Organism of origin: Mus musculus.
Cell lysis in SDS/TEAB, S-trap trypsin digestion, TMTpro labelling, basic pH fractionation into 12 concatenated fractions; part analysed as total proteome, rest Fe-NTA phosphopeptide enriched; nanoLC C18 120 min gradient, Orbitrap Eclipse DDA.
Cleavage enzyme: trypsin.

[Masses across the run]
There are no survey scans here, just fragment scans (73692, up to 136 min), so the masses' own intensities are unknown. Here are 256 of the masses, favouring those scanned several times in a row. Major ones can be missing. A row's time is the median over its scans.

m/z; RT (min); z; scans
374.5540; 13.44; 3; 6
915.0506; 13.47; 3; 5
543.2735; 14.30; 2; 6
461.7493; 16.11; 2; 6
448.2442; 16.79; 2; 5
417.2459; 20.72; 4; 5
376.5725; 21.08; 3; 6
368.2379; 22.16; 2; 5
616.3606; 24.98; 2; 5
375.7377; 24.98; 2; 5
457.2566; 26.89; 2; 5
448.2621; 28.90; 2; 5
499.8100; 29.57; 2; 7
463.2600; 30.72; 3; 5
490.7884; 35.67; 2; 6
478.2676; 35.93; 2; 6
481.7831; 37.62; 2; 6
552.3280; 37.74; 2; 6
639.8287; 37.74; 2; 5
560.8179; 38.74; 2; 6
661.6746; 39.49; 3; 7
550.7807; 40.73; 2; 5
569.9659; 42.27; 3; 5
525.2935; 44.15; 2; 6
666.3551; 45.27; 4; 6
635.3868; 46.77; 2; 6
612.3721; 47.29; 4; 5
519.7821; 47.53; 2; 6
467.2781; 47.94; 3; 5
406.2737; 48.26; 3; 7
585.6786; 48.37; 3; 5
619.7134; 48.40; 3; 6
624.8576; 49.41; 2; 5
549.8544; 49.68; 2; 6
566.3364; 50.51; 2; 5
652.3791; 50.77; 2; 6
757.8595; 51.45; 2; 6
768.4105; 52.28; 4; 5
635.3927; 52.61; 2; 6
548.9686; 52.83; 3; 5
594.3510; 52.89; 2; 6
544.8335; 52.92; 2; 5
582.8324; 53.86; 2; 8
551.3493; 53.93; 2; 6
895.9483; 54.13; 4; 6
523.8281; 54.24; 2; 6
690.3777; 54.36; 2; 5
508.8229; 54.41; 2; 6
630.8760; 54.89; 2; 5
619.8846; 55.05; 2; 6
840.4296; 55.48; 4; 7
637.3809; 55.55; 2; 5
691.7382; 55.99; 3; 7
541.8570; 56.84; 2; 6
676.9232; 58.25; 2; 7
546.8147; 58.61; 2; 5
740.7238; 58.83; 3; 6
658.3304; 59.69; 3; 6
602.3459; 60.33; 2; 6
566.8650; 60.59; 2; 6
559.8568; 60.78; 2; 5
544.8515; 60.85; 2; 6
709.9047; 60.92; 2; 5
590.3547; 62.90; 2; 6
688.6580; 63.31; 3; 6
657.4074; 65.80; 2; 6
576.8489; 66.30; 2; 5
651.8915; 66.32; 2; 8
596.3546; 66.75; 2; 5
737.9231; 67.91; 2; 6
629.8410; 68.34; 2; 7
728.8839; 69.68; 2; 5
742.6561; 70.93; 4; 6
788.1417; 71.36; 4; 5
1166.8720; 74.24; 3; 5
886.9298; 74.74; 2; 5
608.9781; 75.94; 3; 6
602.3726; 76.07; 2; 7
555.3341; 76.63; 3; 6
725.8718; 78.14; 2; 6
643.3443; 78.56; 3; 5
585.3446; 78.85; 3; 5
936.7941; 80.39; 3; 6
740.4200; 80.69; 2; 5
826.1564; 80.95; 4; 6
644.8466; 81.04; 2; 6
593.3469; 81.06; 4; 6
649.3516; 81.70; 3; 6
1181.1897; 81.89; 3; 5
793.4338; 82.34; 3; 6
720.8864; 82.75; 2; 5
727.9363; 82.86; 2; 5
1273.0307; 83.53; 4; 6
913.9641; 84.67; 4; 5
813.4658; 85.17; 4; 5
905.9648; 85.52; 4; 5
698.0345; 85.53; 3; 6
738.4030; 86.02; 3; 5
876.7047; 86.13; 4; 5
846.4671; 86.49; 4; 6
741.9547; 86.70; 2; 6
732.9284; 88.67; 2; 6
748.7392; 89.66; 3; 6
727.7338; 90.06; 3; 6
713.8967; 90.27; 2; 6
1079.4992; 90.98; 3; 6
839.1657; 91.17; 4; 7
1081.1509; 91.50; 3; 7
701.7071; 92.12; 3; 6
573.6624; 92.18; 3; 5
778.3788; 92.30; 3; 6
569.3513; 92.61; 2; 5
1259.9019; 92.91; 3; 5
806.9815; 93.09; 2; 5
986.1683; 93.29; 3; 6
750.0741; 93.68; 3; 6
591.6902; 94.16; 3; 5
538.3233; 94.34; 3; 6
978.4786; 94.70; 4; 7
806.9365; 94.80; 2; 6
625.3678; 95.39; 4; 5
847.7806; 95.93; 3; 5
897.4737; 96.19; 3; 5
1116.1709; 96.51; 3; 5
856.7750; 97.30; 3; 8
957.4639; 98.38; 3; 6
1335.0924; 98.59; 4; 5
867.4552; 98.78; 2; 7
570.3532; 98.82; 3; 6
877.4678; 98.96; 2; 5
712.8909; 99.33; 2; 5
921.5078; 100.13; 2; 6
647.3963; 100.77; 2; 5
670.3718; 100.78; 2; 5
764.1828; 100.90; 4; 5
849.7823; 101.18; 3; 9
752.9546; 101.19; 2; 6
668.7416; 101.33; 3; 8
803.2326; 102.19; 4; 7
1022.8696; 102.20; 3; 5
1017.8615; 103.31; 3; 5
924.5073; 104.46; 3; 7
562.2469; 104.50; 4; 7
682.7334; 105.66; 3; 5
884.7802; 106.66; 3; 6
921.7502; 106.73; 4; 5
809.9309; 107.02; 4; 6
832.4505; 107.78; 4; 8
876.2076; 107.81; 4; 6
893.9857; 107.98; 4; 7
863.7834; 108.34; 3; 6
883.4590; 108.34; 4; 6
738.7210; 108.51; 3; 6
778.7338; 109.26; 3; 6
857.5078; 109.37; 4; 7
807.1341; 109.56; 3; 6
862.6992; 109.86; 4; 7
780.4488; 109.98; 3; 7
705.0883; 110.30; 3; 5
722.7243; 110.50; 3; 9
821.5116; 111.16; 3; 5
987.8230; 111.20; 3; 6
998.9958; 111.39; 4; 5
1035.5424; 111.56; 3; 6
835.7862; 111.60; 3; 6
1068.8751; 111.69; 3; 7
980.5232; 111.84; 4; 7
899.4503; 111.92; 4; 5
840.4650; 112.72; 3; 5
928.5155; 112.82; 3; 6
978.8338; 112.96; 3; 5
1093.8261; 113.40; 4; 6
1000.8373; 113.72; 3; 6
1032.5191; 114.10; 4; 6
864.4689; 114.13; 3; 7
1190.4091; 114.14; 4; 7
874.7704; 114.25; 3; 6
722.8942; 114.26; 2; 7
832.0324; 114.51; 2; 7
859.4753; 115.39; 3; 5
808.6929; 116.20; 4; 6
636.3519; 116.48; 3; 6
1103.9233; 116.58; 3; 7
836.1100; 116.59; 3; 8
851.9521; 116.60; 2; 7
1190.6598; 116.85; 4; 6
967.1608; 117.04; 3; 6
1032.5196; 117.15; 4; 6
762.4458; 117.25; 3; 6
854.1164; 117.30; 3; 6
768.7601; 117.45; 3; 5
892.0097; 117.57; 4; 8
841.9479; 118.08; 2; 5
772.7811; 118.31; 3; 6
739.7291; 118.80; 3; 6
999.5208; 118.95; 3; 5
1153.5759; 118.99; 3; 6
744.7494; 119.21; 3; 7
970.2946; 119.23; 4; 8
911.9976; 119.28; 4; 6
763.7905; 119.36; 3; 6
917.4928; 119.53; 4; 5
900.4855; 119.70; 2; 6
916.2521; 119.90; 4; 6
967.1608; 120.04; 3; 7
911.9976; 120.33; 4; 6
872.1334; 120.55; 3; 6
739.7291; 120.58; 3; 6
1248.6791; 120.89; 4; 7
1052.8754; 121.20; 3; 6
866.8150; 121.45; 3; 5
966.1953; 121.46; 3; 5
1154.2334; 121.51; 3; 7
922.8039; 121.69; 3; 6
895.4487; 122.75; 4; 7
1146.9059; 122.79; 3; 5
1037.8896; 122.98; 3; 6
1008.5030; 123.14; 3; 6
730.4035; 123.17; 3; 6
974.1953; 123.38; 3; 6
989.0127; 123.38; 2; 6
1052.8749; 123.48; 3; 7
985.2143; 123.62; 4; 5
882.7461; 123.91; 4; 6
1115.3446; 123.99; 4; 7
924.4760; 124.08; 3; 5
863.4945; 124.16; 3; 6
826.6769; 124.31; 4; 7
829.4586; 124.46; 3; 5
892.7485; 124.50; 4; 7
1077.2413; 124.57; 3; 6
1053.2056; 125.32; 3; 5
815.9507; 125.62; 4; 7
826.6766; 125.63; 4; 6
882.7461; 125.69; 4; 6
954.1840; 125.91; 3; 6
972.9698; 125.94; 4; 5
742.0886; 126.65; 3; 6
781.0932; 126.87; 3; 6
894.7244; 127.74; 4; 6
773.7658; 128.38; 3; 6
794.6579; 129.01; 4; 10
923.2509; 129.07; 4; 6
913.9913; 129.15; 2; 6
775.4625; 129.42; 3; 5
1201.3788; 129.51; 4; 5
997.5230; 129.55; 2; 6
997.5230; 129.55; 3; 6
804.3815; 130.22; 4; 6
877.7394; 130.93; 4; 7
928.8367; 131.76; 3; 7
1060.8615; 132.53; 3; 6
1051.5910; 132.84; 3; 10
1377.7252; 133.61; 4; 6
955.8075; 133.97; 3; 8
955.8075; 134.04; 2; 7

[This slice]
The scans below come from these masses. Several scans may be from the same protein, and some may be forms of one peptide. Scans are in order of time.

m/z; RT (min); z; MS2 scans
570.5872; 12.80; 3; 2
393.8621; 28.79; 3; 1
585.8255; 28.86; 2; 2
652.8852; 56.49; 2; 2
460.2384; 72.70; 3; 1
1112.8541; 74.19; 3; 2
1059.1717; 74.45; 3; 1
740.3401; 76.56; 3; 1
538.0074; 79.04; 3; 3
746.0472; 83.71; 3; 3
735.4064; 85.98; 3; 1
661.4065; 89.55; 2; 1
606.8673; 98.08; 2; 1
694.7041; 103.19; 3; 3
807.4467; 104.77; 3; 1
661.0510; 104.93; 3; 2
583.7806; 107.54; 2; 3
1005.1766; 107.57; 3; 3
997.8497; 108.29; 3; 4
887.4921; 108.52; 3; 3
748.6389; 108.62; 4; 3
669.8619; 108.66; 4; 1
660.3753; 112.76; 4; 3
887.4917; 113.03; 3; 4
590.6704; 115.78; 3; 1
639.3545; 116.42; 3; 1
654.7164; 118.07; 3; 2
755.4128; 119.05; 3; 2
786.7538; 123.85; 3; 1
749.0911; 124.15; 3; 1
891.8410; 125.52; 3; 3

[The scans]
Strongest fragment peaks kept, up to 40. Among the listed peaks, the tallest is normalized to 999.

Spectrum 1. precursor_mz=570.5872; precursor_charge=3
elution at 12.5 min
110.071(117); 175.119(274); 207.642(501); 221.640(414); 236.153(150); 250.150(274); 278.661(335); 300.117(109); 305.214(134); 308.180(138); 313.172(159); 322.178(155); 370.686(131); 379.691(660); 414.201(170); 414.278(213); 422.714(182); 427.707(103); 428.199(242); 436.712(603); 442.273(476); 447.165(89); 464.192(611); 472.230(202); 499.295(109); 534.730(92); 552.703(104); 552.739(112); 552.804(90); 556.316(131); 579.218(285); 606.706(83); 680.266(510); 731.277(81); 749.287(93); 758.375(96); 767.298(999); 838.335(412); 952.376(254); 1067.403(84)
Putative IDs:
* [+304.2071]-HGGSDNASTDC[+57.0215]ER	0.99
Source protein: Nardilysin (Nrdc, Q8BHG1)
Explained peaks:
m/z 110.071: immonium H
m/z 175.119: y1
m/z 221.640: b1^2
m/z 250.150: b2^2
m/z 278.661: b3^2
m/z 305.214: intact tag
m/z 313.172: b4-18^2
m/z 322.178: b4^2
m/z 370.686: b5-18^2
m/z 379.691: b5^2
m/z 414.278: a1
m/z 427.707: b6-18^2
m/z 428.199: b6-17^2
m/z 436.712: b6^2
m/z 442.273: b1
m/z 447.165: y3-17
m/z 464.192: y3
m/z 472.230: b7^2
m/z 499.295: b2
m/z 556.316: b3
m/z 579.218: y4
m/z 680.266: y5
m/z 749.287: y6-18
m/z 758.375: b5
m/z 767.298: y6
m/z 838.335: y7
m/z 952.376: y8
m/z 1067.403: y9

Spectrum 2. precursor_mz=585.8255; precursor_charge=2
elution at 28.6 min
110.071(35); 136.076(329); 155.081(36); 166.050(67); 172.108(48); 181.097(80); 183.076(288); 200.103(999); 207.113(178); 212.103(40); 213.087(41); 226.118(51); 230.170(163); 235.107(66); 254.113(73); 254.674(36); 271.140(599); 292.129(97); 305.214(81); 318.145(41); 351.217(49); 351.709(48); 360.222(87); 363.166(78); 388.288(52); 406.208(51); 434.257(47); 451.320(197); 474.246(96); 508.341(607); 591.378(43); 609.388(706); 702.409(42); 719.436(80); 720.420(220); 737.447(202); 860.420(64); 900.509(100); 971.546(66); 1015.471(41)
Putative IDs:
* AQAYQTGK[+304.2071]	0.99
Source protein: Endoplasmin (Hsp90b1, P08113)
Explained peaks:
m/z 136.076: immonium Y
m/z 172.108: a2
m/z 183.076: b2-17
m/z 200.103: b2
m/z 207.113: internal AY-28
m/z 235.107: internal AY
m/z 254.113: b3-17
m/z 271.140: b3
m/z 292.129: internal YQ
m/z 305.214: intact tag
m/z 360.222: y4-18^2
m/z 363.166: internal QAY
m/z 451.320: y1
m/z 508.341: y2
m/z 591.378: y3-18
m/z 609.388: y3
m/z 719.436: y4-18
m/z 720.420: y4-17
m/z 737.447: y4
m/z 900.509: y5
m/z 971.546: y6

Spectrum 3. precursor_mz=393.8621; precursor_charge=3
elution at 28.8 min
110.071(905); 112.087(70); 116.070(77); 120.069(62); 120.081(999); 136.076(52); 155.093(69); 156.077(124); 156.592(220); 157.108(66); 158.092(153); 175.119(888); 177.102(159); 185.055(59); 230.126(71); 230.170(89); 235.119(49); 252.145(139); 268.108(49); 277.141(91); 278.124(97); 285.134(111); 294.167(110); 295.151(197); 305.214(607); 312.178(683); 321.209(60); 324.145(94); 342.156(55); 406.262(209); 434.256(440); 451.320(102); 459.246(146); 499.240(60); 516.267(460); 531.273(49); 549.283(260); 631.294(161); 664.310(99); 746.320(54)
Putative IDs:
* [+304.2071]-EN[+0.9840]DGFHR	0.99
Source protein: Procollagen-lysine,2-oxoglutarate 5-dioxygenase 2 (Plod2, Q9R0B9)
Explained peaks:
m/z 110.071: immonium H
m/z 112.087: immonium R-17
m/z 120.081: immonium F
m/z 156.592: y2^2
m/z 157.108: y1-18
m/z 158.092: y1-17
m/z 175.119: y1
m/z 230.126: y3^2
m/z 285.134: internal FH
m/z 294.167: y2-18
m/z 295.151: y2-17
m/z 305.214: intact tag
m/z 312.178: y2
m/z 342.156: internal GFH
m/z 406.262: a1
m/z 434.256: b1
m/z 459.246: y3
m/z 499.240: y4-17
m/z 516.267: y4
m/z 531.273: b2-18
m/z 549.283: b2
m/z 631.294: y5
m/z 664.310: b3
m/z 746.320: y6

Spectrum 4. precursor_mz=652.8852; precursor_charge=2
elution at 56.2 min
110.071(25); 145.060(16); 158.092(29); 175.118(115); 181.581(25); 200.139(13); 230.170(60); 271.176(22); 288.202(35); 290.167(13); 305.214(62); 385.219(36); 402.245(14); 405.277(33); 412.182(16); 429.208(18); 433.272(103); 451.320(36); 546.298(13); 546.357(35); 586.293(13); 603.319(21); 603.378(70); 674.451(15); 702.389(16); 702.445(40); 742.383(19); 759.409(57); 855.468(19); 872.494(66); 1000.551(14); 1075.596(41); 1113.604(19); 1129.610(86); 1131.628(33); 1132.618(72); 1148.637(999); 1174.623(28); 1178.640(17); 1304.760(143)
Putative IDs:
* [+304.2071]-QLGVGSGNLR	0.99
Source protein: Prolyl-tRNA synthetase associated domain-containing protein 1 (Prorsd1, Q9D820)
Explained peaks:
m/z 158.092: y1-17
m/z 175.118: y1
m/z 271.176: y2-17
m/z 288.202: y2
m/z 305.214: intact tag
m/z 385.219: y3-17
m/z 402.245: y3
m/z 405.277: a1
m/z 433.272: b1
m/z 546.298: y5
m/z 546.357: b2
m/z 586.293: y6-17
m/z 603.319: y6
m/z 603.378: b3
m/z 674.451: a4
m/z 702.389: y7
m/z 702.445: b4
m/z 742.383: y8-17
m/z 759.409: y8
m/z 855.468: y9-17
m/z 872.494: y9
m/z 1304.760: prec

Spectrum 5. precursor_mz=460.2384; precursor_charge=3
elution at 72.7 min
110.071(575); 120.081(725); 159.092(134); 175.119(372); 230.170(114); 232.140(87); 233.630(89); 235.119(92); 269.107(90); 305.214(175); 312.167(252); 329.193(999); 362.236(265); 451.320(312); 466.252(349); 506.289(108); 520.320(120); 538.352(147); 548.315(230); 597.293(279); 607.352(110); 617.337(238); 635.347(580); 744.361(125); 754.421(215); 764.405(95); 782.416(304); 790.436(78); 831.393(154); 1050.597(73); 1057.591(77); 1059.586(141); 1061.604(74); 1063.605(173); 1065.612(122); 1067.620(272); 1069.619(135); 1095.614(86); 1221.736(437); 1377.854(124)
Putative IDs:
* [+304.2071]-GWSFMHPGR	0.99
Source protein: Procollagen-lysine,2-oxoglutarate 5-dioxygenase 2 (Plod2, Q9R0B9)
Explained peaks:
m/z 110.071: immonium H
m/z 120.081: immonium F
m/z 159.092: immonium W
m/z 175.119: y1
m/z 232.140: y2
m/z 233.630: y4^2
m/z 235.119: internal HP
m/z 269.107: internal MH
m/z 305.214: intact tag
m/z 312.167: y3-17
m/z 329.193: y3
m/z 362.236: b1
m/z 466.252: y4
m/z 520.320: a2
m/z 548.315: b2
m/z 597.293: y5
m/z 607.352: a3
m/z 617.337: b3-18
m/z 635.347: b3
m/z 744.361: y6
m/z 754.421: a4
m/z 764.405: b4-18
m/z 782.416: b4
m/z 831.393: y7

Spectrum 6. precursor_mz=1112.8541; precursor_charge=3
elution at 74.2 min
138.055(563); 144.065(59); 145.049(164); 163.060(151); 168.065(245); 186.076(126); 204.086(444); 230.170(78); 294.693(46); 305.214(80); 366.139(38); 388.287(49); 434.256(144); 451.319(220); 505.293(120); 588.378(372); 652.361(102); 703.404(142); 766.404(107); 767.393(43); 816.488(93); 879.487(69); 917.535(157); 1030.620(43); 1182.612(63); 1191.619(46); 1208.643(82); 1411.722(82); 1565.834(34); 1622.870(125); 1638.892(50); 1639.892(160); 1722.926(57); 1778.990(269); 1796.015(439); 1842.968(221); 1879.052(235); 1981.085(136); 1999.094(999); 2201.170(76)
Putative IDs:
* [+304.2071]-EAFN[+1540.5285]ITLDHK[+304.2071]	0.90
Source protein: Procollagen-lysine,2-oxoglutarate 5-dioxygenase 2 (Plod2, Q9R0B9)
Explained peaks:
m/z 138.055: oxonium HexNAc fragment
m/z 144.065: oxonium HexNAc fragment
m/z 168.065: oxonium HexNAc-2H2O
m/z 186.076: oxonium HexNAc-H2O
m/z 204.086: oxonium HexNAc
m/z 294.693: y2^2
m/z 305.214: intact tag
m/z 366.139: oxonium HexHexNAc
m/z 434.256: b1
m/z 451.319: y1
m/z 505.293: b2
m/z 588.378: y2
m/z 652.361: b3
m/z 703.404: y3
m/z 766.404: b4
m/z 816.488: y4
m/z 879.487: b5
m/z 917.535: y5
m/z 1030.620: y6
m/z 1182.612: Y3^2
m/z 1191.619: b8-17
m/z 1208.643: b8
m/z 1796.015: Y0
m/z 1999.094: Y1

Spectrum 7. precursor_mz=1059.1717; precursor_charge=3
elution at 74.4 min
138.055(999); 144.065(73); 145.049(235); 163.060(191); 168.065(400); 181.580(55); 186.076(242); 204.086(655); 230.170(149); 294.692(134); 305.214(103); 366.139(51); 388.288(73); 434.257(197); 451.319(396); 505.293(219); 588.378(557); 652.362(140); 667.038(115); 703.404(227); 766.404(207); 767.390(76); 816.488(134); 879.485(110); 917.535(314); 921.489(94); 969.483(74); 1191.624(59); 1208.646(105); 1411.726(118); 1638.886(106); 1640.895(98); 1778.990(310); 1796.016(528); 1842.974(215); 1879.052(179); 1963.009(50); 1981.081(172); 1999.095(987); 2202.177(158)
Putative IDs:
* [+304.2071]-EAFN[+1378.4757]ITLDHK[+304.2071] picked at isotope +1	0.90
Source protein: Procollagen-lysine,2-oxoglutarate 5-dioxygenase 2 (Plod2, Q9R0B9)
Explained peaks:
m/z 138.055: oxonium HexNAc fragment
m/z 144.065: oxonium HexNAc fragment
m/z 168.065: oxonium HexNAc-2H2O
m/z 186.076: oxonium HexNAc-H2O
m/z 204.086: oxonium HexNAc
m/z 294.692: y2^2
m/z 305.214: intact tag
m/z 366.139: oxonium HexHexNAc
m/z 434.257: b1
m/z 451.319: y1
m/z 505.293: b2
m/z 588.378: y2
m/z 652.362: b3
m/z 667.038: Y1^3
m/z 703.404: y3
m/z 766.404: b4
m/z 816.488: y4
m/z 879.485: b5
m/z 917.535: y5
m/z 1191.624: b8-17
m/z 1208.646: b8
m/z 1796.016: Y0
m/z 1999.095: Y1
m/z 2202.177: Y2

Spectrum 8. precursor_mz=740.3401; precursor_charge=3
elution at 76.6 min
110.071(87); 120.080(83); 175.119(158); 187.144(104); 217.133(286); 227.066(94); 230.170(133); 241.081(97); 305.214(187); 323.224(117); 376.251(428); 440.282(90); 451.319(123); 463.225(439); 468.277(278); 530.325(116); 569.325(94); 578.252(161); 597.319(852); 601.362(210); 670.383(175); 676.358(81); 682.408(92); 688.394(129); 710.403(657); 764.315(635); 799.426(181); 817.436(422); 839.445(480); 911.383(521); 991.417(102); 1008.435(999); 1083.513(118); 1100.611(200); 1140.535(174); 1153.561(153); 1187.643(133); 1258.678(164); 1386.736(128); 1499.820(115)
Putative IDs:
* [+304.2071]-YELEEDGAPFGEDSNSR	0.99
Source protein: Nardilysin (Nrdc, Q8BHG1)
Explained peaks:
m/z 120.080: immonium F
m/z 175.119: y1
m/z 305.214: intact tag
m/z 440.282: a1
m/z 463.225: y4
m/z 468.277: b1
m/z 569.325: a2
m/z 578.252: y5
m/z 597.319: b2
m/z 682.408: a3
m/z 710.403: b3
m/z 764.315: y7
m/z 839.445: b4
m/z 911.383: y8
m/z 991.417: y9-17
m/z 1008.435: y9
m/z 1083.513: b6
m/z 1140.535: b7

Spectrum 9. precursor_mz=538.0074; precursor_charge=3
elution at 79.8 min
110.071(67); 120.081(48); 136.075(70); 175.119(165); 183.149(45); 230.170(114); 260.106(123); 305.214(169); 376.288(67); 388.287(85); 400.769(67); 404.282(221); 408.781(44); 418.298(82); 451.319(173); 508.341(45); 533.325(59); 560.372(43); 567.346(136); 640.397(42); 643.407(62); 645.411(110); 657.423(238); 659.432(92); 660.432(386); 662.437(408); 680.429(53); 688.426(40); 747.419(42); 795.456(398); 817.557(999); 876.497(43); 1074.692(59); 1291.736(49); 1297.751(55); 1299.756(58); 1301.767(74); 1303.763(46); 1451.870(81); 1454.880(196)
Putative IDs:
* [+304.2071]-VYIDPLK[+304.2071]R	0.99
Source protein: Procollagen-lysine,2-oxoglutarate 5-dioxygenase 2 (Plod2, Q9R0B9)
Explained peaks:
m/z 136.075: immonium Y
m/z 175.119: y1
m/z 305.214: intact tag
m/z 376.288: a1
m/z 400.769: y4-17^2
m/z 404.282: b1
m/z 567.346: b2
m/z 680.429: b3
m/z 795.456: b4
m/z 817.557: y4

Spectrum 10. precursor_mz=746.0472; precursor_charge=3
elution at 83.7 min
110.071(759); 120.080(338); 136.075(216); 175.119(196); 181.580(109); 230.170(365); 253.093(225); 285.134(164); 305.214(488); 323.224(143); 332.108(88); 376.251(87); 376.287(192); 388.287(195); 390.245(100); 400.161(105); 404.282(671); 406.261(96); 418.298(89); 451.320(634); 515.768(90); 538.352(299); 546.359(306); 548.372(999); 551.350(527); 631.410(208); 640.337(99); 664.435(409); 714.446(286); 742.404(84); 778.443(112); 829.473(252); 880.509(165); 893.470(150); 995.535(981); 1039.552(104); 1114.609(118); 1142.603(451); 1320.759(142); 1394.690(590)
Putative IDs:
* [+304.2071]-VFITDDFHDM[+15.9949]M[+15.9949]PK[+304.2071]	0.99
Source protein: Endoplasmin (Hsp90b1, P08113)
Explained peaks:
m/z 110.071: immonium H
m/z 120.080: immonium F
m/z 253.093: internal HD
m/z 285.134: internal FH
m/z 305.214: intact tag
m/z 332.108: internal TDD
m/z 376.287: a1
m/z 400.161: internal DFH
m/z 404.282: b1
m/z 451.320: y1
m/z 548.372: y2
m/z 551.350: b2
m/z 631.410: y3-64
m/z 640.337: b8^2
m/z 664.435: b3
m/z 778.443: y4-64
m/z 880.509: b5
m/z 893.470: y5-64
m/z 995.535: b6
m/z 1114.609: a7
m/z 1142.603: b7
m/z 1394.690: b9

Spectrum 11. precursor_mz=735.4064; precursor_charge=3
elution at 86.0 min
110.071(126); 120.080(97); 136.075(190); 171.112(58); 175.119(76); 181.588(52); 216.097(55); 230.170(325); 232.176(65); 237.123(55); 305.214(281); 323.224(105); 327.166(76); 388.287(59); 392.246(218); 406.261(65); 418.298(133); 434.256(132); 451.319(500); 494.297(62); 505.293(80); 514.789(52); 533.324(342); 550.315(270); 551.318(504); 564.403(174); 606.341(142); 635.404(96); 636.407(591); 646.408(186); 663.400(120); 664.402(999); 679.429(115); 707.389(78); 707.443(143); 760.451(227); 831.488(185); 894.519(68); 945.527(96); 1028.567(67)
Putative IDs:
* [+304.2071]-LDINANTYTSQDLK[+304.2071]	0.99
Source protein: Nucleotide exchange factor SIL1 (Sil1, Q9EPK6)
Explained peaks:
m/z 136.075: immonium Y
m/z 305.214: intact tag
m/z 418.298: b1
m/z 451.319: y1
m/z 533.324: b2
m/z 564.403: y2
m/z 646.408: b3
m/z 679.429: y3
m/z 760.451: b4
m/z 831.488: b5
m/z 894.519: y5
m/z 945.527: b6
m/z 1028.567: b7-18

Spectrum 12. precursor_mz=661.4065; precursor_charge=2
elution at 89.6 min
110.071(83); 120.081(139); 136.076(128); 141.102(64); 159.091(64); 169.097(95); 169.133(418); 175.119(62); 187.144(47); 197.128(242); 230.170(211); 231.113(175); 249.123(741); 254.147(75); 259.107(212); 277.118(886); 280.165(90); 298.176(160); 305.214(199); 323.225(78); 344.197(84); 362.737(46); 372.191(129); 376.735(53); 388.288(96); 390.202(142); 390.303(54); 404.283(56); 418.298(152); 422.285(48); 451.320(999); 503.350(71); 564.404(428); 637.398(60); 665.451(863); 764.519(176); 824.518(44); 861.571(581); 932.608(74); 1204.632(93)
Putative IDs:
* EFIAPVTLK[+304.2071]	0.99
Source protein: Procollagen-lysine,2-oxoglutarate 5-dioxygenase 2 (Plod2, Q9R0B9)
Explained peaks:
m/z 120.081: immonium F
m/z 141.102: internal AP-28
m/z 169.097: internal AP
m/z 169.133: internal PV-28
m/z 197.128: internal PV
m/z 249.123: a2
m/z 259.107: b2-18
m/z 277.118: b2
m/z 280.165: internal PVT-18
m/z 298.176: internal PVT
m/z 305.214: intact tag
m/z 372.191: b3-18
m/z 390.202: b3
m/z 422.285: y5-18^2
m/z 451.320: y1
m/z 564.404: y2
m/z 665.451: y3
m/z 764.519: y4
m/z 861.571: y5
m/z 932.608: y6

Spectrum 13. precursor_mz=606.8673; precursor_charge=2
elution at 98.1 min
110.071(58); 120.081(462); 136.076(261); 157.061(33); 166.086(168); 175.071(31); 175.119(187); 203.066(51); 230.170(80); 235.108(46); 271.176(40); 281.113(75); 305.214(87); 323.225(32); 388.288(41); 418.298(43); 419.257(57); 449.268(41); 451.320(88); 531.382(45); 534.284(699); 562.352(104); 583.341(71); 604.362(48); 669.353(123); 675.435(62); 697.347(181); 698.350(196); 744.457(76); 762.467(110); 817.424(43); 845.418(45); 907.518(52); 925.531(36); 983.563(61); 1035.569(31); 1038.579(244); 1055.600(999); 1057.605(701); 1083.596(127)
Putative IDs:
* [+304.2071]-GSILSYLR	0.95
* [+304.2071]-ILGSSYLR	0.05
Source protein: Nardilysin (Nrdc, Q8BHG1)
Explained peaks, taking the likeliest candidate:
m/z 136.076: immonium Y
m/z 175.119: y1
m/z 271.176: y2-17
m/z 305.214: intact tag
m/z 449.268: b2
m/z 562.352: b3
m/z 675.435: b4
m/z 744.457: b5-18
m/z 762.467: b5
m/z 907.518: b6-18
m/z 925.531: b6

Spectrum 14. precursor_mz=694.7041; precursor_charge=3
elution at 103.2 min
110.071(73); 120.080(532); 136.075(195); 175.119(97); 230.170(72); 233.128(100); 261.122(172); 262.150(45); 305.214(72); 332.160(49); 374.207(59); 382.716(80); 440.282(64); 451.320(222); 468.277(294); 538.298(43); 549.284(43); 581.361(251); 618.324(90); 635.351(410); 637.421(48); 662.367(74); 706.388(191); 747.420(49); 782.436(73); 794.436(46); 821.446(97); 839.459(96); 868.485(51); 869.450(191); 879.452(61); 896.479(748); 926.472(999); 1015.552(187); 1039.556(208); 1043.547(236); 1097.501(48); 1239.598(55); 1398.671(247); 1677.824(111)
Putative IDs:
* [+304.2071]-YLNSGGFIGYAPYISR	0.99
Source protein: Procollagen-lysine,2-oxoglutarate 5-dioxygenase 2 (Plod2, Q9R0B9)
Explained peaks:
m/z 120.080: immonium F
m/z 136.075: immonium Y
m/z 175.119: y1
m/z 233.128: internal PY-28
m/z 261.122: internal PY
m/z 262.150: y2
m/z 305.214: intact tag
m/z 332.160: internal YAP
m/z 374.207: internal PYI
m/z 440.282: a1
m/z 468.277: b1
m/z 538.298: y4
m/z 581.361: b2
m/z 618.324: y5-17
m/z 635.351: y5
m/z 706.388: y6
m/z 782.436: b4
m/z 821.446: b5-18
m/z 839.459: b5
m/z 868.485: a6
m/z 869.450: y7
m/z 879.452: b6-17
m/z 896.479: b6
m/z 926.472: y8
m/z 1015.552: a7
m/z 1039.556: y9
m/z 1043.547: b7

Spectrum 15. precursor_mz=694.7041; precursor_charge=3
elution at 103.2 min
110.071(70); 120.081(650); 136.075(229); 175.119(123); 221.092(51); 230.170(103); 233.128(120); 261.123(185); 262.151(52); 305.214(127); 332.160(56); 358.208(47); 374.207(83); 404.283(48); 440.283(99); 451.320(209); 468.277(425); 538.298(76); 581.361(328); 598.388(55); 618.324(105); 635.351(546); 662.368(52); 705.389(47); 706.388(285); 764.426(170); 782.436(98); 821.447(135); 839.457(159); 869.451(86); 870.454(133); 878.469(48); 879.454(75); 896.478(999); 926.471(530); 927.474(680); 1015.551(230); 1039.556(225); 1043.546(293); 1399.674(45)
Same precursor as scan 14 and at about the same time. Recurring here: scan 14's y1, y2, y4, y5, y6, y7, y8 and y9.
Putative IDs:
* [+304.2071]-YLNSGGFIGYAPYISR	0.99
Source protein: Procollagen-lysine,2-oxoglutarate 5-dioxygenase 2 (Plod2, Q9R0B9)
Explained peaks:
m/z 120.081: immonium F
m/z 136.075: immonium Y
m/z 175.119: y1
m/z 221.092: internal GY
m/z 233.128: internal PY-28
m/z 261.123: internal PY
m/z 262.151: y2
m/z 305.214: intact tag
m/z 332.160: internal YAP
m/z 358.208: y3-17
m/z 374.207: internal PYI
m/z 440.283: a1
m/z 468.277: b1
m/z 538.298: y4
m/z 581.361: b2
m/z 618.324: y5-17
m/z 635.351: y5
m/z 706.388: y6
m/z 764.426: b4-18
m/z 782.436: b4
m/z 821.447: b5-18
m/z 839.457: b5
m/z 869.451: y7
m/z 878.469: b6-18
m/z 879.454: b6-17
m/z 896.478: b6
m/z 926.471: y8
m/z 1015.551: a7
m/z 1039.556: y9
m/z 1043.546: b7

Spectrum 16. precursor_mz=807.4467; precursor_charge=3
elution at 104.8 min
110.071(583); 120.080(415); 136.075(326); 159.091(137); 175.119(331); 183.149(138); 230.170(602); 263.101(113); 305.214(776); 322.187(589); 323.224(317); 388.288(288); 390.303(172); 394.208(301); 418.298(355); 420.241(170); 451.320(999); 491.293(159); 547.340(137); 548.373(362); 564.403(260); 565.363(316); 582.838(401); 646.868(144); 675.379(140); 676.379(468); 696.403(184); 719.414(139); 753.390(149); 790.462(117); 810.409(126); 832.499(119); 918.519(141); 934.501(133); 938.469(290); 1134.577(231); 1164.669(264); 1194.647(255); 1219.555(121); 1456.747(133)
Putative IDs:
* [+304.2071]-RFGALLSDQGFDLMNK[+304.2071]	0.90
Source protein: Cyclin-dependent kinase 11B (Cdk11b, P24788)
Explained peaks:
m/z 120.080: immonium F
m/z 305.214: intact tag
m/z 451.320: y1
m/z 565.363: y2
m/z 582.838: b8^2
m/z 646.868: b9^2
m/z 675.379: b10^2
m/z 696.403: y3
m/z 719.414: b4-17
m/z 832.499: b5-17
m/z 1164.669: b8

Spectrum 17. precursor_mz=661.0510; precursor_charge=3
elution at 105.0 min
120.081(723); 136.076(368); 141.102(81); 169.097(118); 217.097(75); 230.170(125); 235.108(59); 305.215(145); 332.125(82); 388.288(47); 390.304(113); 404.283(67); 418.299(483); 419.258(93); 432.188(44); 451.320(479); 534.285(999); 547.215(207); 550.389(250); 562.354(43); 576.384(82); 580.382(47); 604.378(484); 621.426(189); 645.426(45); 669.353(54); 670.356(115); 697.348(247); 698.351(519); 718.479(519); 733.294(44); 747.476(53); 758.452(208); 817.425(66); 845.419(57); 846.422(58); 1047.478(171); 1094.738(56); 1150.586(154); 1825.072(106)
Putative IDs:
* [+304.2071]-IWPGYNDLPAVK[+304.2071]	0.99
Source protein: Cyclin-dependent kinase 11B (Cdk11b, P24788)
Explained peaks:
m/z 136.076: immonium Y
m/z 141.102: internal PA-28
m/z 169.097: internal PA
m/z 305.215: intact tag
m/z 390.304: a1
m/z 418.299: b1
m/z 432.188: internal PGYN
m/z 451.320: y1
m/z 547.215: internal PGYND
m/z 550.389: y2
m/z 576.384: a2
m/z 604.378: b2
m/z 621.426: y3
m/z 718.479: y4
m/z 758.452: b4
m/z 1150.586: b7

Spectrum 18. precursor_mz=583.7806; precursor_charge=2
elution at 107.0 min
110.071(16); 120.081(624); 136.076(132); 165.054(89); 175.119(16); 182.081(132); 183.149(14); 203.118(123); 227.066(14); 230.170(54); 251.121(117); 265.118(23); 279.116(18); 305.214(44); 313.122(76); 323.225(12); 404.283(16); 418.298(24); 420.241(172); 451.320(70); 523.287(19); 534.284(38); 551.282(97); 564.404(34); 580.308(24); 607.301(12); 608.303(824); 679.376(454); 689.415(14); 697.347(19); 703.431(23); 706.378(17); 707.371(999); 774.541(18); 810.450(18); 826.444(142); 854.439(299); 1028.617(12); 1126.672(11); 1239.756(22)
Putative IDs:
* [+304.2071]-DMGVFMY	0.99
Source protein: Procollagen-lysine,2-oxoglutarate 5-dioxygenase 2 (Plod2, Q9R0B9)
Explained peaks:
m/z 120.081: immonium F
m/z 136.076: immonium Y
m/z 182.081: y1
m/z 251.121: internal FM-28
m/z 279.116: internal FM
m/z 305.214: intact tag
m/z 313.122: y2
m/z 420.241: b1
m/z 523.287: a2
m/z 551.282: b2
m/z 580.308: a3
m/z 608.303: b3
m/z 679.376: a4
m/z 707.371: b4
m/z 826.444: a5
m/z 854.439: b5

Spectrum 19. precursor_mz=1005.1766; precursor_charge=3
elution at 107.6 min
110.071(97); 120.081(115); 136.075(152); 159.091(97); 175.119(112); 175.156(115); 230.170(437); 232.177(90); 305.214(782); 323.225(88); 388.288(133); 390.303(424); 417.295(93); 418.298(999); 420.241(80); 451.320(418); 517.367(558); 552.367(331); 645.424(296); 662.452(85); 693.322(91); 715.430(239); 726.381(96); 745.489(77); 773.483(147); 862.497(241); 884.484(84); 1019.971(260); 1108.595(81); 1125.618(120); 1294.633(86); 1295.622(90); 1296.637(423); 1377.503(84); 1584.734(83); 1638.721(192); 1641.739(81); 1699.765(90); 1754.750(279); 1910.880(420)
Putative IDs:
* [+304.2071]-LVQQWNLQDNDDDQLFYTK[+304.2071] and a sodium ion in place of a proton (+21.982 Da), position not fixed by the fragments	0.90
Source protein: Procollagen-lysine,2-oxoglutarate 5-dioxygenase 2 (Plod2, Q9R0B9)
Explained peaks:
m/z 120.081: immonium F
m/z 136.075: immonium Y
m/z 159.091: immonium W
m/z 305.214: intact tag
m/z 390.303: a1
m/z 418.298: b1
m/z 451.320: y1
m/z 517.367: b2
m/z 552.367: y2
m/z 645.424: b3
m/z 715.430: y3
m/z 745.489: a4
m/z 773.483: b4
m/z 862.497: y4
m/z 1584.734: y10
m/z 1699.765: y11
m/z 1910.880: b13

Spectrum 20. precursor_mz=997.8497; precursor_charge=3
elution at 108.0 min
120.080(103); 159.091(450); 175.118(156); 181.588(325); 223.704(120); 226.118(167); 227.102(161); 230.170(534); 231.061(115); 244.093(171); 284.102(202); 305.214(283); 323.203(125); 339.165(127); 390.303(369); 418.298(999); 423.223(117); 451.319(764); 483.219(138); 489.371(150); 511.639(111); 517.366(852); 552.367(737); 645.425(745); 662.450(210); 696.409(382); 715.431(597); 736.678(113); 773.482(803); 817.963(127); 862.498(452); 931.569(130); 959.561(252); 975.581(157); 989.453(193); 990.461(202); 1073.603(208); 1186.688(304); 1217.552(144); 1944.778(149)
Against scan 19, this peptide measures about 21.98 Da lighter. The peaks in common include scan 19's b1, b2, b3, b4, y1, y2, y3 and y4.
Putative IDs:
* [+304.2071]-LVQQWNLQDNDDDQLFYTK[+304.2071]	0.99
Source protein: Procollagen-lysine,2-oxoglutarate 5-dioxygenase 2 (Plod2, Q9R0B9)
Explained peaks:
m/z 120.080: immonium F
m/z 159.091: immonium W
m/z 231.061: internal DD
m/z 244.093: internal QD
m/z 305.214: intact tag
m/z 390.303: a1
m/z 418.298: b1
m/z 451.319: y1
m/z 489.371: a2
m/z 517.366: b2
m/z 552.367: y2
m/z 645.425: b3
m/z 715.431: y3
m/z 773.482: b4
m/z 862.498: y4
m/z 931.569: a5
m/z 959.561: b5
m/z 975.581: y5
m/z 1073.603: b6
m/z 1186.688: b7

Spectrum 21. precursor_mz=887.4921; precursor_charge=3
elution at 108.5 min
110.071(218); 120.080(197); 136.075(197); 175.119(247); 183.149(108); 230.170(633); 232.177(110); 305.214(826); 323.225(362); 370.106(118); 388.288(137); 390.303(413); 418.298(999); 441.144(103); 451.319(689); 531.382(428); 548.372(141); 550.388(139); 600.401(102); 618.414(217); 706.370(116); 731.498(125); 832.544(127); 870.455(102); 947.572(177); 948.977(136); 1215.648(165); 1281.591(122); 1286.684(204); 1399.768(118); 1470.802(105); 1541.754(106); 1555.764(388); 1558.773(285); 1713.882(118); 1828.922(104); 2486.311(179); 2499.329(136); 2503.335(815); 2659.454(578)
Putative IDs:
* [+304.2071]-LISLTDENALAGNEELTVK[+304.2071], carrying a sodium ion in place of a proton (+21.982 Da) at an undetermined site	0.90
Source protein: Endoplasmin (Hsp90b1, P08113)
Explained peaks:
m/z 305.214: intact tag
m/z 390.303: a1
m/z 418.298: b1
m/z 451.319: y1
m/z 531.382: b2
m/z 550.388: y2
m/z 600.401: b3-18
m/z 618.414: b3
m/z 731.498: b4
m/z 832.544: b5
m/z 947.572: b6
m/z 1215.648: y8
m/z 1286.684: y9
m/z 1399.768: y10
m/z 1470.802: y11
m/z 1713.882: y13
m/z 1828.922: y14

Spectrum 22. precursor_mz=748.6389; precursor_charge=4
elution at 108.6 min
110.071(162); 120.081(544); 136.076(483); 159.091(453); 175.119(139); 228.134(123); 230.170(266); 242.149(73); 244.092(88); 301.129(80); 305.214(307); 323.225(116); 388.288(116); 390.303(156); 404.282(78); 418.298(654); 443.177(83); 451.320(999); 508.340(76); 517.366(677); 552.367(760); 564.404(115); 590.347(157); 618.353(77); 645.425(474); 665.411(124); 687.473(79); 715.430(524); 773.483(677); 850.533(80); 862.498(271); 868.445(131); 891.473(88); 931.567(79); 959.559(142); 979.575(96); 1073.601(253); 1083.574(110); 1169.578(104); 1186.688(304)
Same neutral mass as scan 20, at another charge. The peaks in common include that scan's b4, b5, b6, b7, y1, y2, y3 and y4.
Putative IDs:
* [+304.2071]-LVQQWNLQDNDDDQLFYTK[+304.2071]	0.99
Source protein: Procollagen-lysine,2-oxoglutarate 5-dioxygenase 2 (Plod2, Q9R0B9)
Explained peaks:
m/z 120.081: immonium F
m/z 136.076: immonium Y
m/z 159.091: immonium W
m/z 228.134: internal VQ
m/z 242.149: internal LQ
m/z 244.092: internal QD
m/z 301.129: internal WN
m/z 305.214: intact tag
m/z 390.303: a1
m/z 418.298: b1
m/z 451.320: y1
m/z 517.366: b2
m/z 552.367: y2
m/z 645.425: b3
m/z 715.430: y3
m/z 773.483: b4
m/z 862.498: y4
m/z 931.567: a5
m/z 959.559: b5
m/z 1073.601: b6
m/z 1186.688: b7

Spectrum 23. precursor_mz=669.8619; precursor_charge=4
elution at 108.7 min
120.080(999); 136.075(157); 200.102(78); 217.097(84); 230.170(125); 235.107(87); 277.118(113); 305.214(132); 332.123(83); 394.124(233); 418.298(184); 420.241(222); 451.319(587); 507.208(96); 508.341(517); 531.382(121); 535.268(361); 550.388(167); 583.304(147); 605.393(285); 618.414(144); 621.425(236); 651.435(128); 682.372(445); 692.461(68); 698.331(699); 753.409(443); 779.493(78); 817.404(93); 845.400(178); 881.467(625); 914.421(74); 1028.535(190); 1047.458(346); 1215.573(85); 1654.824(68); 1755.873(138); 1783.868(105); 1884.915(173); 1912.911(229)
Compared with scan 21, the neutral mass is about 15.96 Da heavier. Shared peaks include that scan's b1, b2, b3, y1 and y2.
Putative IDs:
* [+304.2071]-LISLTDENALAGNEELTVK[+304.2071] with a calcium ion in place of two protons (+37.947 Da) (unlocalised)	0.90
Source protein: Endoplasmin (Hsp90b1, P08113)
Explained peaks:
m/z 305.214: intact tag
m/z 418.298: b1
m/z 451.319: y1
m/z 531.382: b2
m/z 550.388: y2
m/z 618.414: b3
m/z 651.435: y3
m/z 1654.824: b13
m/z 1755.873: a14
m/z 1783.868: b14
m/z 1884.915: a15
m/z 1912.911: b15

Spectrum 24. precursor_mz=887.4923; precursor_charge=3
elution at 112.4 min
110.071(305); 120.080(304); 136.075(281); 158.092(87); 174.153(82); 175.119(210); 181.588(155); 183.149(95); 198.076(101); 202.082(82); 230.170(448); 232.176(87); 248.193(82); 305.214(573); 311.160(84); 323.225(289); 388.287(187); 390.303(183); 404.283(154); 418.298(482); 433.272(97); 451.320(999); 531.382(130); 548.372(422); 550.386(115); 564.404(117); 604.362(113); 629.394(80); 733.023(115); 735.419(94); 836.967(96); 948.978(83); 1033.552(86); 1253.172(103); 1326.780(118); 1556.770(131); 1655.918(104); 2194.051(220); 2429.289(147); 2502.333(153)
Putative IDs:
* [+304.2071]-LISLTDENALAGNEELTVK[+304.2071], carrying a sodium ion in place of a proton (+21.982 Da) at an undetermined site	0.40
* another sequence or form	0.60
Source protein: Endoplasmin (Hsp90b1, P08113), if the peptide is right
Explained peaks:
m/z 305.214: intact tag
m/z 390.303: a1
m/z 418.298: b1
m/z 451.320: y1
m/z 531.382: b2
m/z 550.386: y2

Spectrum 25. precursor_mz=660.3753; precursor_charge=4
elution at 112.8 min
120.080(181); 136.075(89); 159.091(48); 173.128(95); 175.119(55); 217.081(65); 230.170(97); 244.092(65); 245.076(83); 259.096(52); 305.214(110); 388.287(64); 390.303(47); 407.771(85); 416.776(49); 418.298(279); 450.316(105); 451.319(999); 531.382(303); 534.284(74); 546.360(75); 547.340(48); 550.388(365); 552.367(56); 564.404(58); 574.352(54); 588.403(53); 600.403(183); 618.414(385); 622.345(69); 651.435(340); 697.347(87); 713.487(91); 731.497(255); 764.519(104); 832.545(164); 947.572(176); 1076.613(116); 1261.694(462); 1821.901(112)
Against scan 21, this peptide measures about 21.98 Da lighter. Recurring here: scan 21's b1, b2, b3, b4, b5, b6, y1 and y2.
Putative IDs:
* [+304.2071]-LISLTDENALAGNEELTVK[+304.2071]	0.99
Source protein: Endoplasmin (Hsp90b1, P08113)
Explained peaks:
m/z 217.081: internal TD
m/z 244.092: internal EN
m/z 245.076: internal DE
m/z 305.214: intact tag
m/z 390.303: a1
m/z 418.298: b1
m/z 451.319: y1
m/z 531.382: b2
m/z 550.388: y2
m/z 600.403: b3-18
m/z 618.414: b3
m/z 651.435: y3
m/z 713.487: b4-18
m/z 731.497: b4
m/z 764.519: y4
m/z 832.545: b5
m/z 947.572: b6
m/z 1076.613: b7
m/z 1261.694: b9

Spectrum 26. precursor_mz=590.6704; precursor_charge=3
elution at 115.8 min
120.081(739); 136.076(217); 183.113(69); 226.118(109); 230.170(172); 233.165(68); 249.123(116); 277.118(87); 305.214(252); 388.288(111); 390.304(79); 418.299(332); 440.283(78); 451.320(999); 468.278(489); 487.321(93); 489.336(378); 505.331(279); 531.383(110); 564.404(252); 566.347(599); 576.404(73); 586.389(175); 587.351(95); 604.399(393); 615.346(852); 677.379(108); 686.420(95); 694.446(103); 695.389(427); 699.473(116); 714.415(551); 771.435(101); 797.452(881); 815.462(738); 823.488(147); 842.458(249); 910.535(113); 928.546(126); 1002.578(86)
Putative IDs:
* [+304.2071]-YFVTLFEDK[+304.2071]	0.99
Source protein: HSPB1-associated protein 1 (Hspbap1, Q8BK58)
Explained peaks:
m/z 120.081: immonium F
m/z 136.076: immonium Y
m/z 249.123: internal FE-28
m/z 277.118: internal FE
m/z 305.214: intact tag
m/z 440.283: a1
m/z 451.320: y1
m/z 468.278: b1
m/z 566.347: y2
m/z 587.351: a2
m/z 615.346: b2
m/z 677.379: y3-18
m/z 686.420: a3
m/z 695.389: y3
m/z 714.415: b3
m/z 797.452: b4-18
m/z 815.462: b4
m/z 842.458: y4
m/z 910.535: b5-18
m/z 928.546: b5

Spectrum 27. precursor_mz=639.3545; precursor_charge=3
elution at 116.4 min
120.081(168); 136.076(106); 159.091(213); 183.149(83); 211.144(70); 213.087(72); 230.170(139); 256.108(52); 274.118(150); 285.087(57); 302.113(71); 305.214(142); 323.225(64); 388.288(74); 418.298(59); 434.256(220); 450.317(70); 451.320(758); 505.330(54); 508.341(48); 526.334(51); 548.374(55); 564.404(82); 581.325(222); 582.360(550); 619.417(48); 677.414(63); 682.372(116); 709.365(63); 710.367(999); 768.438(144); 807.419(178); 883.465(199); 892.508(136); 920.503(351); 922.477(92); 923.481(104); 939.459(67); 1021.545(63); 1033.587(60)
Putative IDs:
* [+304.2071]-EFEPLLN[+0.9840]WMK[+304.2071]	0.99
Source protein: Endoplasmin (Hsp90b1, P08113)
Explained peaks:
m/z 120.081: immonium F
m/z 159.091: immonium W
m/z 183.149: internal PL-28
m/z 211.144: internal PL
m/z 274.118: internal N[+0.9840]W-28
m/z 302.113: internal N[+0.9840]W
m/z 305.214: intact tag
m/z 434.256: b1
m/z 451.320: y1
m/z 581.325: b2
m/z 582.360: y2
m/z 682.372: a3
m/z 710.367: b3
m/z 768.438: y3
m/z 807.419: b4
m/z 883.465: y4
m/z 892.508: a5
m/z 920.503: b5
m/z 1033.587: b6

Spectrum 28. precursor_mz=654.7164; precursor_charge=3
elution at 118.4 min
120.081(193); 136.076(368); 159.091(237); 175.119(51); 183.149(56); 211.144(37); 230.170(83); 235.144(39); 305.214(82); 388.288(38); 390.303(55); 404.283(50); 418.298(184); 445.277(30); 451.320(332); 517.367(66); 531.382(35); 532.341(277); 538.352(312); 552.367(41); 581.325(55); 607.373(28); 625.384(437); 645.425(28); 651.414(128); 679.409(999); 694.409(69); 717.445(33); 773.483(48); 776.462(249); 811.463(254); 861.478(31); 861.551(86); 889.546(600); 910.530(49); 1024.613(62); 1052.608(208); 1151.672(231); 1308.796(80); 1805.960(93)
Putative IDs:
* [+304.2071]-INFPIYVWSSK[+304.2071]	0.99
Source protein: Endoplasmin (Hsp90b1, P08113)
Explained peaks:
m/z 120.081: immonium F
m/z 136.076: immonium Y
m/z 159.091: immonium W
m/z 183.149: internal PI-28
m/z 211.144: internal PI
m/z 305.214: intact tag
m/z 390.303: a1
m/z 418.298: b1
m/z 451.320: y1
m/z 532.341: b2
m/z 538.352: y2
m/z 607.373: y3-18
m/z 625.384: y3
m/z 651.414: a3
m/z 679.409: b3
m/z 776.462: b4
m/z 811.463: y4
m/z 861.551: a5
m/z 889.546: b5
m/z 910.530: y5
m/z 1024.613: a6
m/z 1052.608: b6
m/z 1151.672: b7

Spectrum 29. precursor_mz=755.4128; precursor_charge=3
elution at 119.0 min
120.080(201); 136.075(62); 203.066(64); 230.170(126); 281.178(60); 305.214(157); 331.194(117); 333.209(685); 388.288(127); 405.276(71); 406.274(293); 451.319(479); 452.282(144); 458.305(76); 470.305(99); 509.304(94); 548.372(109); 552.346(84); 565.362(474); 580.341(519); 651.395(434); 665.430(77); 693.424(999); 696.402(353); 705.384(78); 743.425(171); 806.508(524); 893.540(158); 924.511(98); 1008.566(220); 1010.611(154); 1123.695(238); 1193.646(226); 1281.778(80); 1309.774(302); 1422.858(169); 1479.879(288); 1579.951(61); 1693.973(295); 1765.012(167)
Against scan 16, this peptide measures about 156.10 Da lighter. The peaks in common include scan 16's y1, y2 and y3. Shifted by that mass: that scan's b8 to 1008.566 (b7 here).
Putative IDs:
* [+304.2071]-FGALLSDQGFDLMNK[+304.2071]	0.99
Source protein: Cyclin-dependent kinase 11B (Cdk11b, P24788)
Explained peaks:
m/z 120.080: immonium F
m/z 203.066: internal SD
m/z 305.214: intact tag
m/z 451.319: y1
m/z 452.282: b1
m/z 509.304: b2
m/z 552.346: a3
m/z 565.362: y2
m/z 580.341: b3
m/z 665.430: a4
m/z 693.424: b4
m/z 696.402: y3
m/z 806.508: b5
m/z 893.540: b6
m/z 924.511: y5
m/z 1008.566: b7
m/z 1193.646: b9

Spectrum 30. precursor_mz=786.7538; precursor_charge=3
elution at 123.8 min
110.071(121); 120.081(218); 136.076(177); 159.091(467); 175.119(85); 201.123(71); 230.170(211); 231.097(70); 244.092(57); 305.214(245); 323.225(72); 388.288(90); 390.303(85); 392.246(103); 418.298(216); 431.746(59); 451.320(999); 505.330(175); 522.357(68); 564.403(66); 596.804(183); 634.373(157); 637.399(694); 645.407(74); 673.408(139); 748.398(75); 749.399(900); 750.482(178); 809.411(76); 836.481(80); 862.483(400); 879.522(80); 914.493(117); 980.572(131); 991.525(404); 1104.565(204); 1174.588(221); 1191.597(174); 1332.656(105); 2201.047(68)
Putative IDs:
* [+304.2071]-SIEDIENSWTELWK[+304.2071]	0.99
Source protein: Nardilysin (Nrdc, Q8BHG1)
Explained peaks:
m/z 159.091: immonium W
m/z 231.097: internal TE
m/z 244.092: internal EN
m/z 305.214: intact tag
m/z 392.246: b1
m/z 451.320: y1
m/z 505.330: b2
m/z 634.373: b3
m/z 637.399: y2
m/z 749.399: b4
m/z 750.482: y3
m/z 862.483: b5
m/z 879.522: y4
m/z 980.572: y5
m/z 991.525: b6
m/z 1174.588: b8-18

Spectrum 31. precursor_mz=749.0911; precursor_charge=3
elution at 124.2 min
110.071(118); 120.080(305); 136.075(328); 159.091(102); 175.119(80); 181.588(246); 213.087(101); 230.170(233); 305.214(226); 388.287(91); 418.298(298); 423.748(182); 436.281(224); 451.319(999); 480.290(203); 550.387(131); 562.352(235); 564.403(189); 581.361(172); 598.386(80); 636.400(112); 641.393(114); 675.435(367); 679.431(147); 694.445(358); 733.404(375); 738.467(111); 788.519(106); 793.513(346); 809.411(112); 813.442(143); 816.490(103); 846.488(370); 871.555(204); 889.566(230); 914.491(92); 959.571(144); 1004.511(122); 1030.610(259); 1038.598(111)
Putative IDs:
* [+304.2071]-IYIVMNYVEHDLK[+304.2071]	0.99
Source protein: Cyclin-dependent kinase 11B (Cdk11b, P24788)
Explained peaks:
m/z 110.071: immonium H
m/z 136.075: immonium Y
m/z 305.214: intact tag
m/z 418.298: b1
m/z 451.319: y1
m/z 564.403: y2
m/z 581.361: b2
m/z 679.431: y3
m/z 694.445: b3
m/z 793.513: b4
m/z 816.490: y4
m/z 914.491: y12^2
m/z 1038.598: b6

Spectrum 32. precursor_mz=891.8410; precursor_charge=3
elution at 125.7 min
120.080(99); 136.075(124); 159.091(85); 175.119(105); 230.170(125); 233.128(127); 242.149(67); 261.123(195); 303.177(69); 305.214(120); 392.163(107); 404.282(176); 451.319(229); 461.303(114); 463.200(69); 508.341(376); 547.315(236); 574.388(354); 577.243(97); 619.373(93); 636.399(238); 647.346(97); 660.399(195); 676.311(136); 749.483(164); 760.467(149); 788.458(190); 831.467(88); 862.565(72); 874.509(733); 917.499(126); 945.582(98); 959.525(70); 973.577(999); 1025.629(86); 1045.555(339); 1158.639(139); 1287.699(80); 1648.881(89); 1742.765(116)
Putative IDs:
* [+304.2071]-VGIWNVPYMANVYLIQGK[+304.2071]	0.99
Source protein: Procollagen-lysine,2-oxoglutarate 5-dioxygenase 2 (Plod2, Q9R0B9)
Explained peaks:
m/z 136.075: immonium Y
m/z 159.091: immonium W
m/z 233.128: internal PY-28
m/z 242.149: internal IQ
m/z 261.123: internal PY
m/z 305.214: intact tag
m/z 392.163: internal PYM
m/z 404.282: b1
m/z 451.319: y1
m/z 461.303: b2
m/z 463.200: internal PYMA
m/z 508.341: y2
m/z 574.388: b3
m/z 577.243: internal PYMAN
m/z 619.373: y3-17
m/z 636.399: y3
m/z 676.311: internal PYMANV
m/z 749.483: y4
m/z 760.467: b4
m/z 862.565: y5
m/z 874.509: b5
m/z 945.582: a6
m/z 973.577: b6
m/z 1025.629: y6
m/z 1648.881: b12

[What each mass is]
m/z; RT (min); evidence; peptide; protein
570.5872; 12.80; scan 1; [+304.2071]-HGGSDNASTDC[+57.0215]ER; Nrdc
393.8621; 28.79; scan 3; [+304.2071]-EN[+0.9840]DGFHR; Plod2
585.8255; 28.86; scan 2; AQAYQTGK[+304.2071]; Hsp90b1
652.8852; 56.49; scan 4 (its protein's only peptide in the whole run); [+304.2071]-QLGVGSGNLR; Prorsd1 (rests on one peptide)
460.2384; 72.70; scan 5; [+304.2071]-GWSFMHPGR; Plod2
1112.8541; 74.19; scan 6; [+304.2071]-EAFN[+1540.5285]ITLDHK[+304.2071]; Plod2
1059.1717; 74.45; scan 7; [+304.2071]-EAFN[+1378.4757]ITLDHK[+304.2071] picked at isotope +1; Plod2
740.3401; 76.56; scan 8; [+304.2071]-YELEEDGAPFGEDSNSR; Nrdc
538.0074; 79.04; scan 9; [+304.2071]-VYIDPLK[+304.2071]R; Plod2
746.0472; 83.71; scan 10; [+304.2071]-VFITDDFHDM[+15.9949]M[+15.9949]PK[+304.2071]; Hsp90b1
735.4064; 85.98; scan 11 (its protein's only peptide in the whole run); [+304.2071]-LDINANTYTSQDLK[+304.2071]; Sil1 (rests on one peptide)
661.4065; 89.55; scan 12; EFIAPVTLK[+304.2071]; Plod2
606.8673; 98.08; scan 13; [+304.2071]-GSILSYLR; Nrdc
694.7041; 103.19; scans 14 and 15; [+304.2071]-YLNSGGFIGYAPYISR; Plod2
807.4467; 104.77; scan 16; [+304.2071]-RFGALLSDQGFDLMNK[+304.2071]; Cdk11b
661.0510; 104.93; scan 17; [+304.2071]-IWPGYNDLPAVK[+304.2071]; Cdk11b
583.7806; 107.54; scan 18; [+304.2071]-DMGVFMY; Plod2
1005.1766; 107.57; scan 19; [+304.2071]-LVQQWNLQDNDDDQLFYTK[+304.2071] with a sodium ion in place of a proton (+21.982 Da) (unlocalised); Plod2
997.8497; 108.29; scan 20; [+304.2071]-LVQQWNLQDNDDDQLFYTK[+304.2071]; Plod2
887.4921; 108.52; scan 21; [+304.2071]-LISLTDENALAGNEELTVK[+304.2071] plus a sodium ion in place of a proton (+21.982 Da), site not determined; Hsp90b1
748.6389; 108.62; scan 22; [+304.2071]-LVQQWNLQDNDDDQLFYTK[+304.2071]; Plod2
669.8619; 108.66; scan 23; [+304.2071]-LISLTDENALAGNEELTVK[+304.2071] with a calcium ion in place of two protons (+37.947 Da); the site is not settled; Hsp90b1
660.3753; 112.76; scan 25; [+304.2071]-LISLTDENALAGNEELTVK[+304.2071]; Hsp90b1
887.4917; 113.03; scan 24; [+304.2071]-LISLTDENALAGNEELTVK[+304.2071] with a sodium ion in place of a proton (+21.982 Da); the site is not settled (only a guess); Hsp90b1, if the peptide is right
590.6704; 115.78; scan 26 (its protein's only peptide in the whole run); [+304.2071]-YFVTLFEDK[+304.2071]; Hspbap1 (rests on one peptide)
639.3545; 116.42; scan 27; [+304.2071]-EFEPLLN[+0.9840]WMK[+304.2071]; Hsp90b1
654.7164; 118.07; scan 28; [+304.2071]-INFPIYVWSSK[+304.2071]; Hsp90b1
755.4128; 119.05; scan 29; [+304.2071]-FGALLSDQGFDLMNK[+304.2071]; Cdk11b
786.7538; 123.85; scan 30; [+304.2071]-SIEDIENSWTELWK[+304.2071]; Nrdc
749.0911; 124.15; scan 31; [+304.2071]-IYIVMNYVEHDLK[+304.2071]; Cdk11b
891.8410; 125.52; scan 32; [+304.2071]-VGIWNVPYMANVYLIQGK[+304.2071]; Plod2

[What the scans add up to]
- Scans 1, 8, 13 and 30: 4 peptides of Nardilysin (Nrdc, Q8BHG1). These scans cover residues 270-282, 482-489, 643-656 and 1104-1120 of its 1161 residues.
- Scans 2, 10, 21, 23, 25, 27 and 28: 5 peptides of Endoplasmin (Hsp90b1, P08113). These scans cover residues 117-135, 275-285, 416-428, 614-623 and 664-671 of its 802 residues. Scan 24 may belong here too.
- Scans 3, 5, 6, 7, 9, 12, 14, 15, 18, 19, 20, 22 and 32: 9 peptides of Procollagen-lysine,2-oxoglutarate 5-dioxygenase 2 (Plod2, Q9R0B9). These scans cover residues 48-54, 163-215, 453-470, 499-505, 628-636 and 705-713 of its 737 residues.
- Scans 16, 17, 29 and 31: 4 peptides of Cyclin-dependent kinase 11B (Cdk11b, P24788). These scans cover residues 501-513, 650-661 and 676-691 of its 784 residues.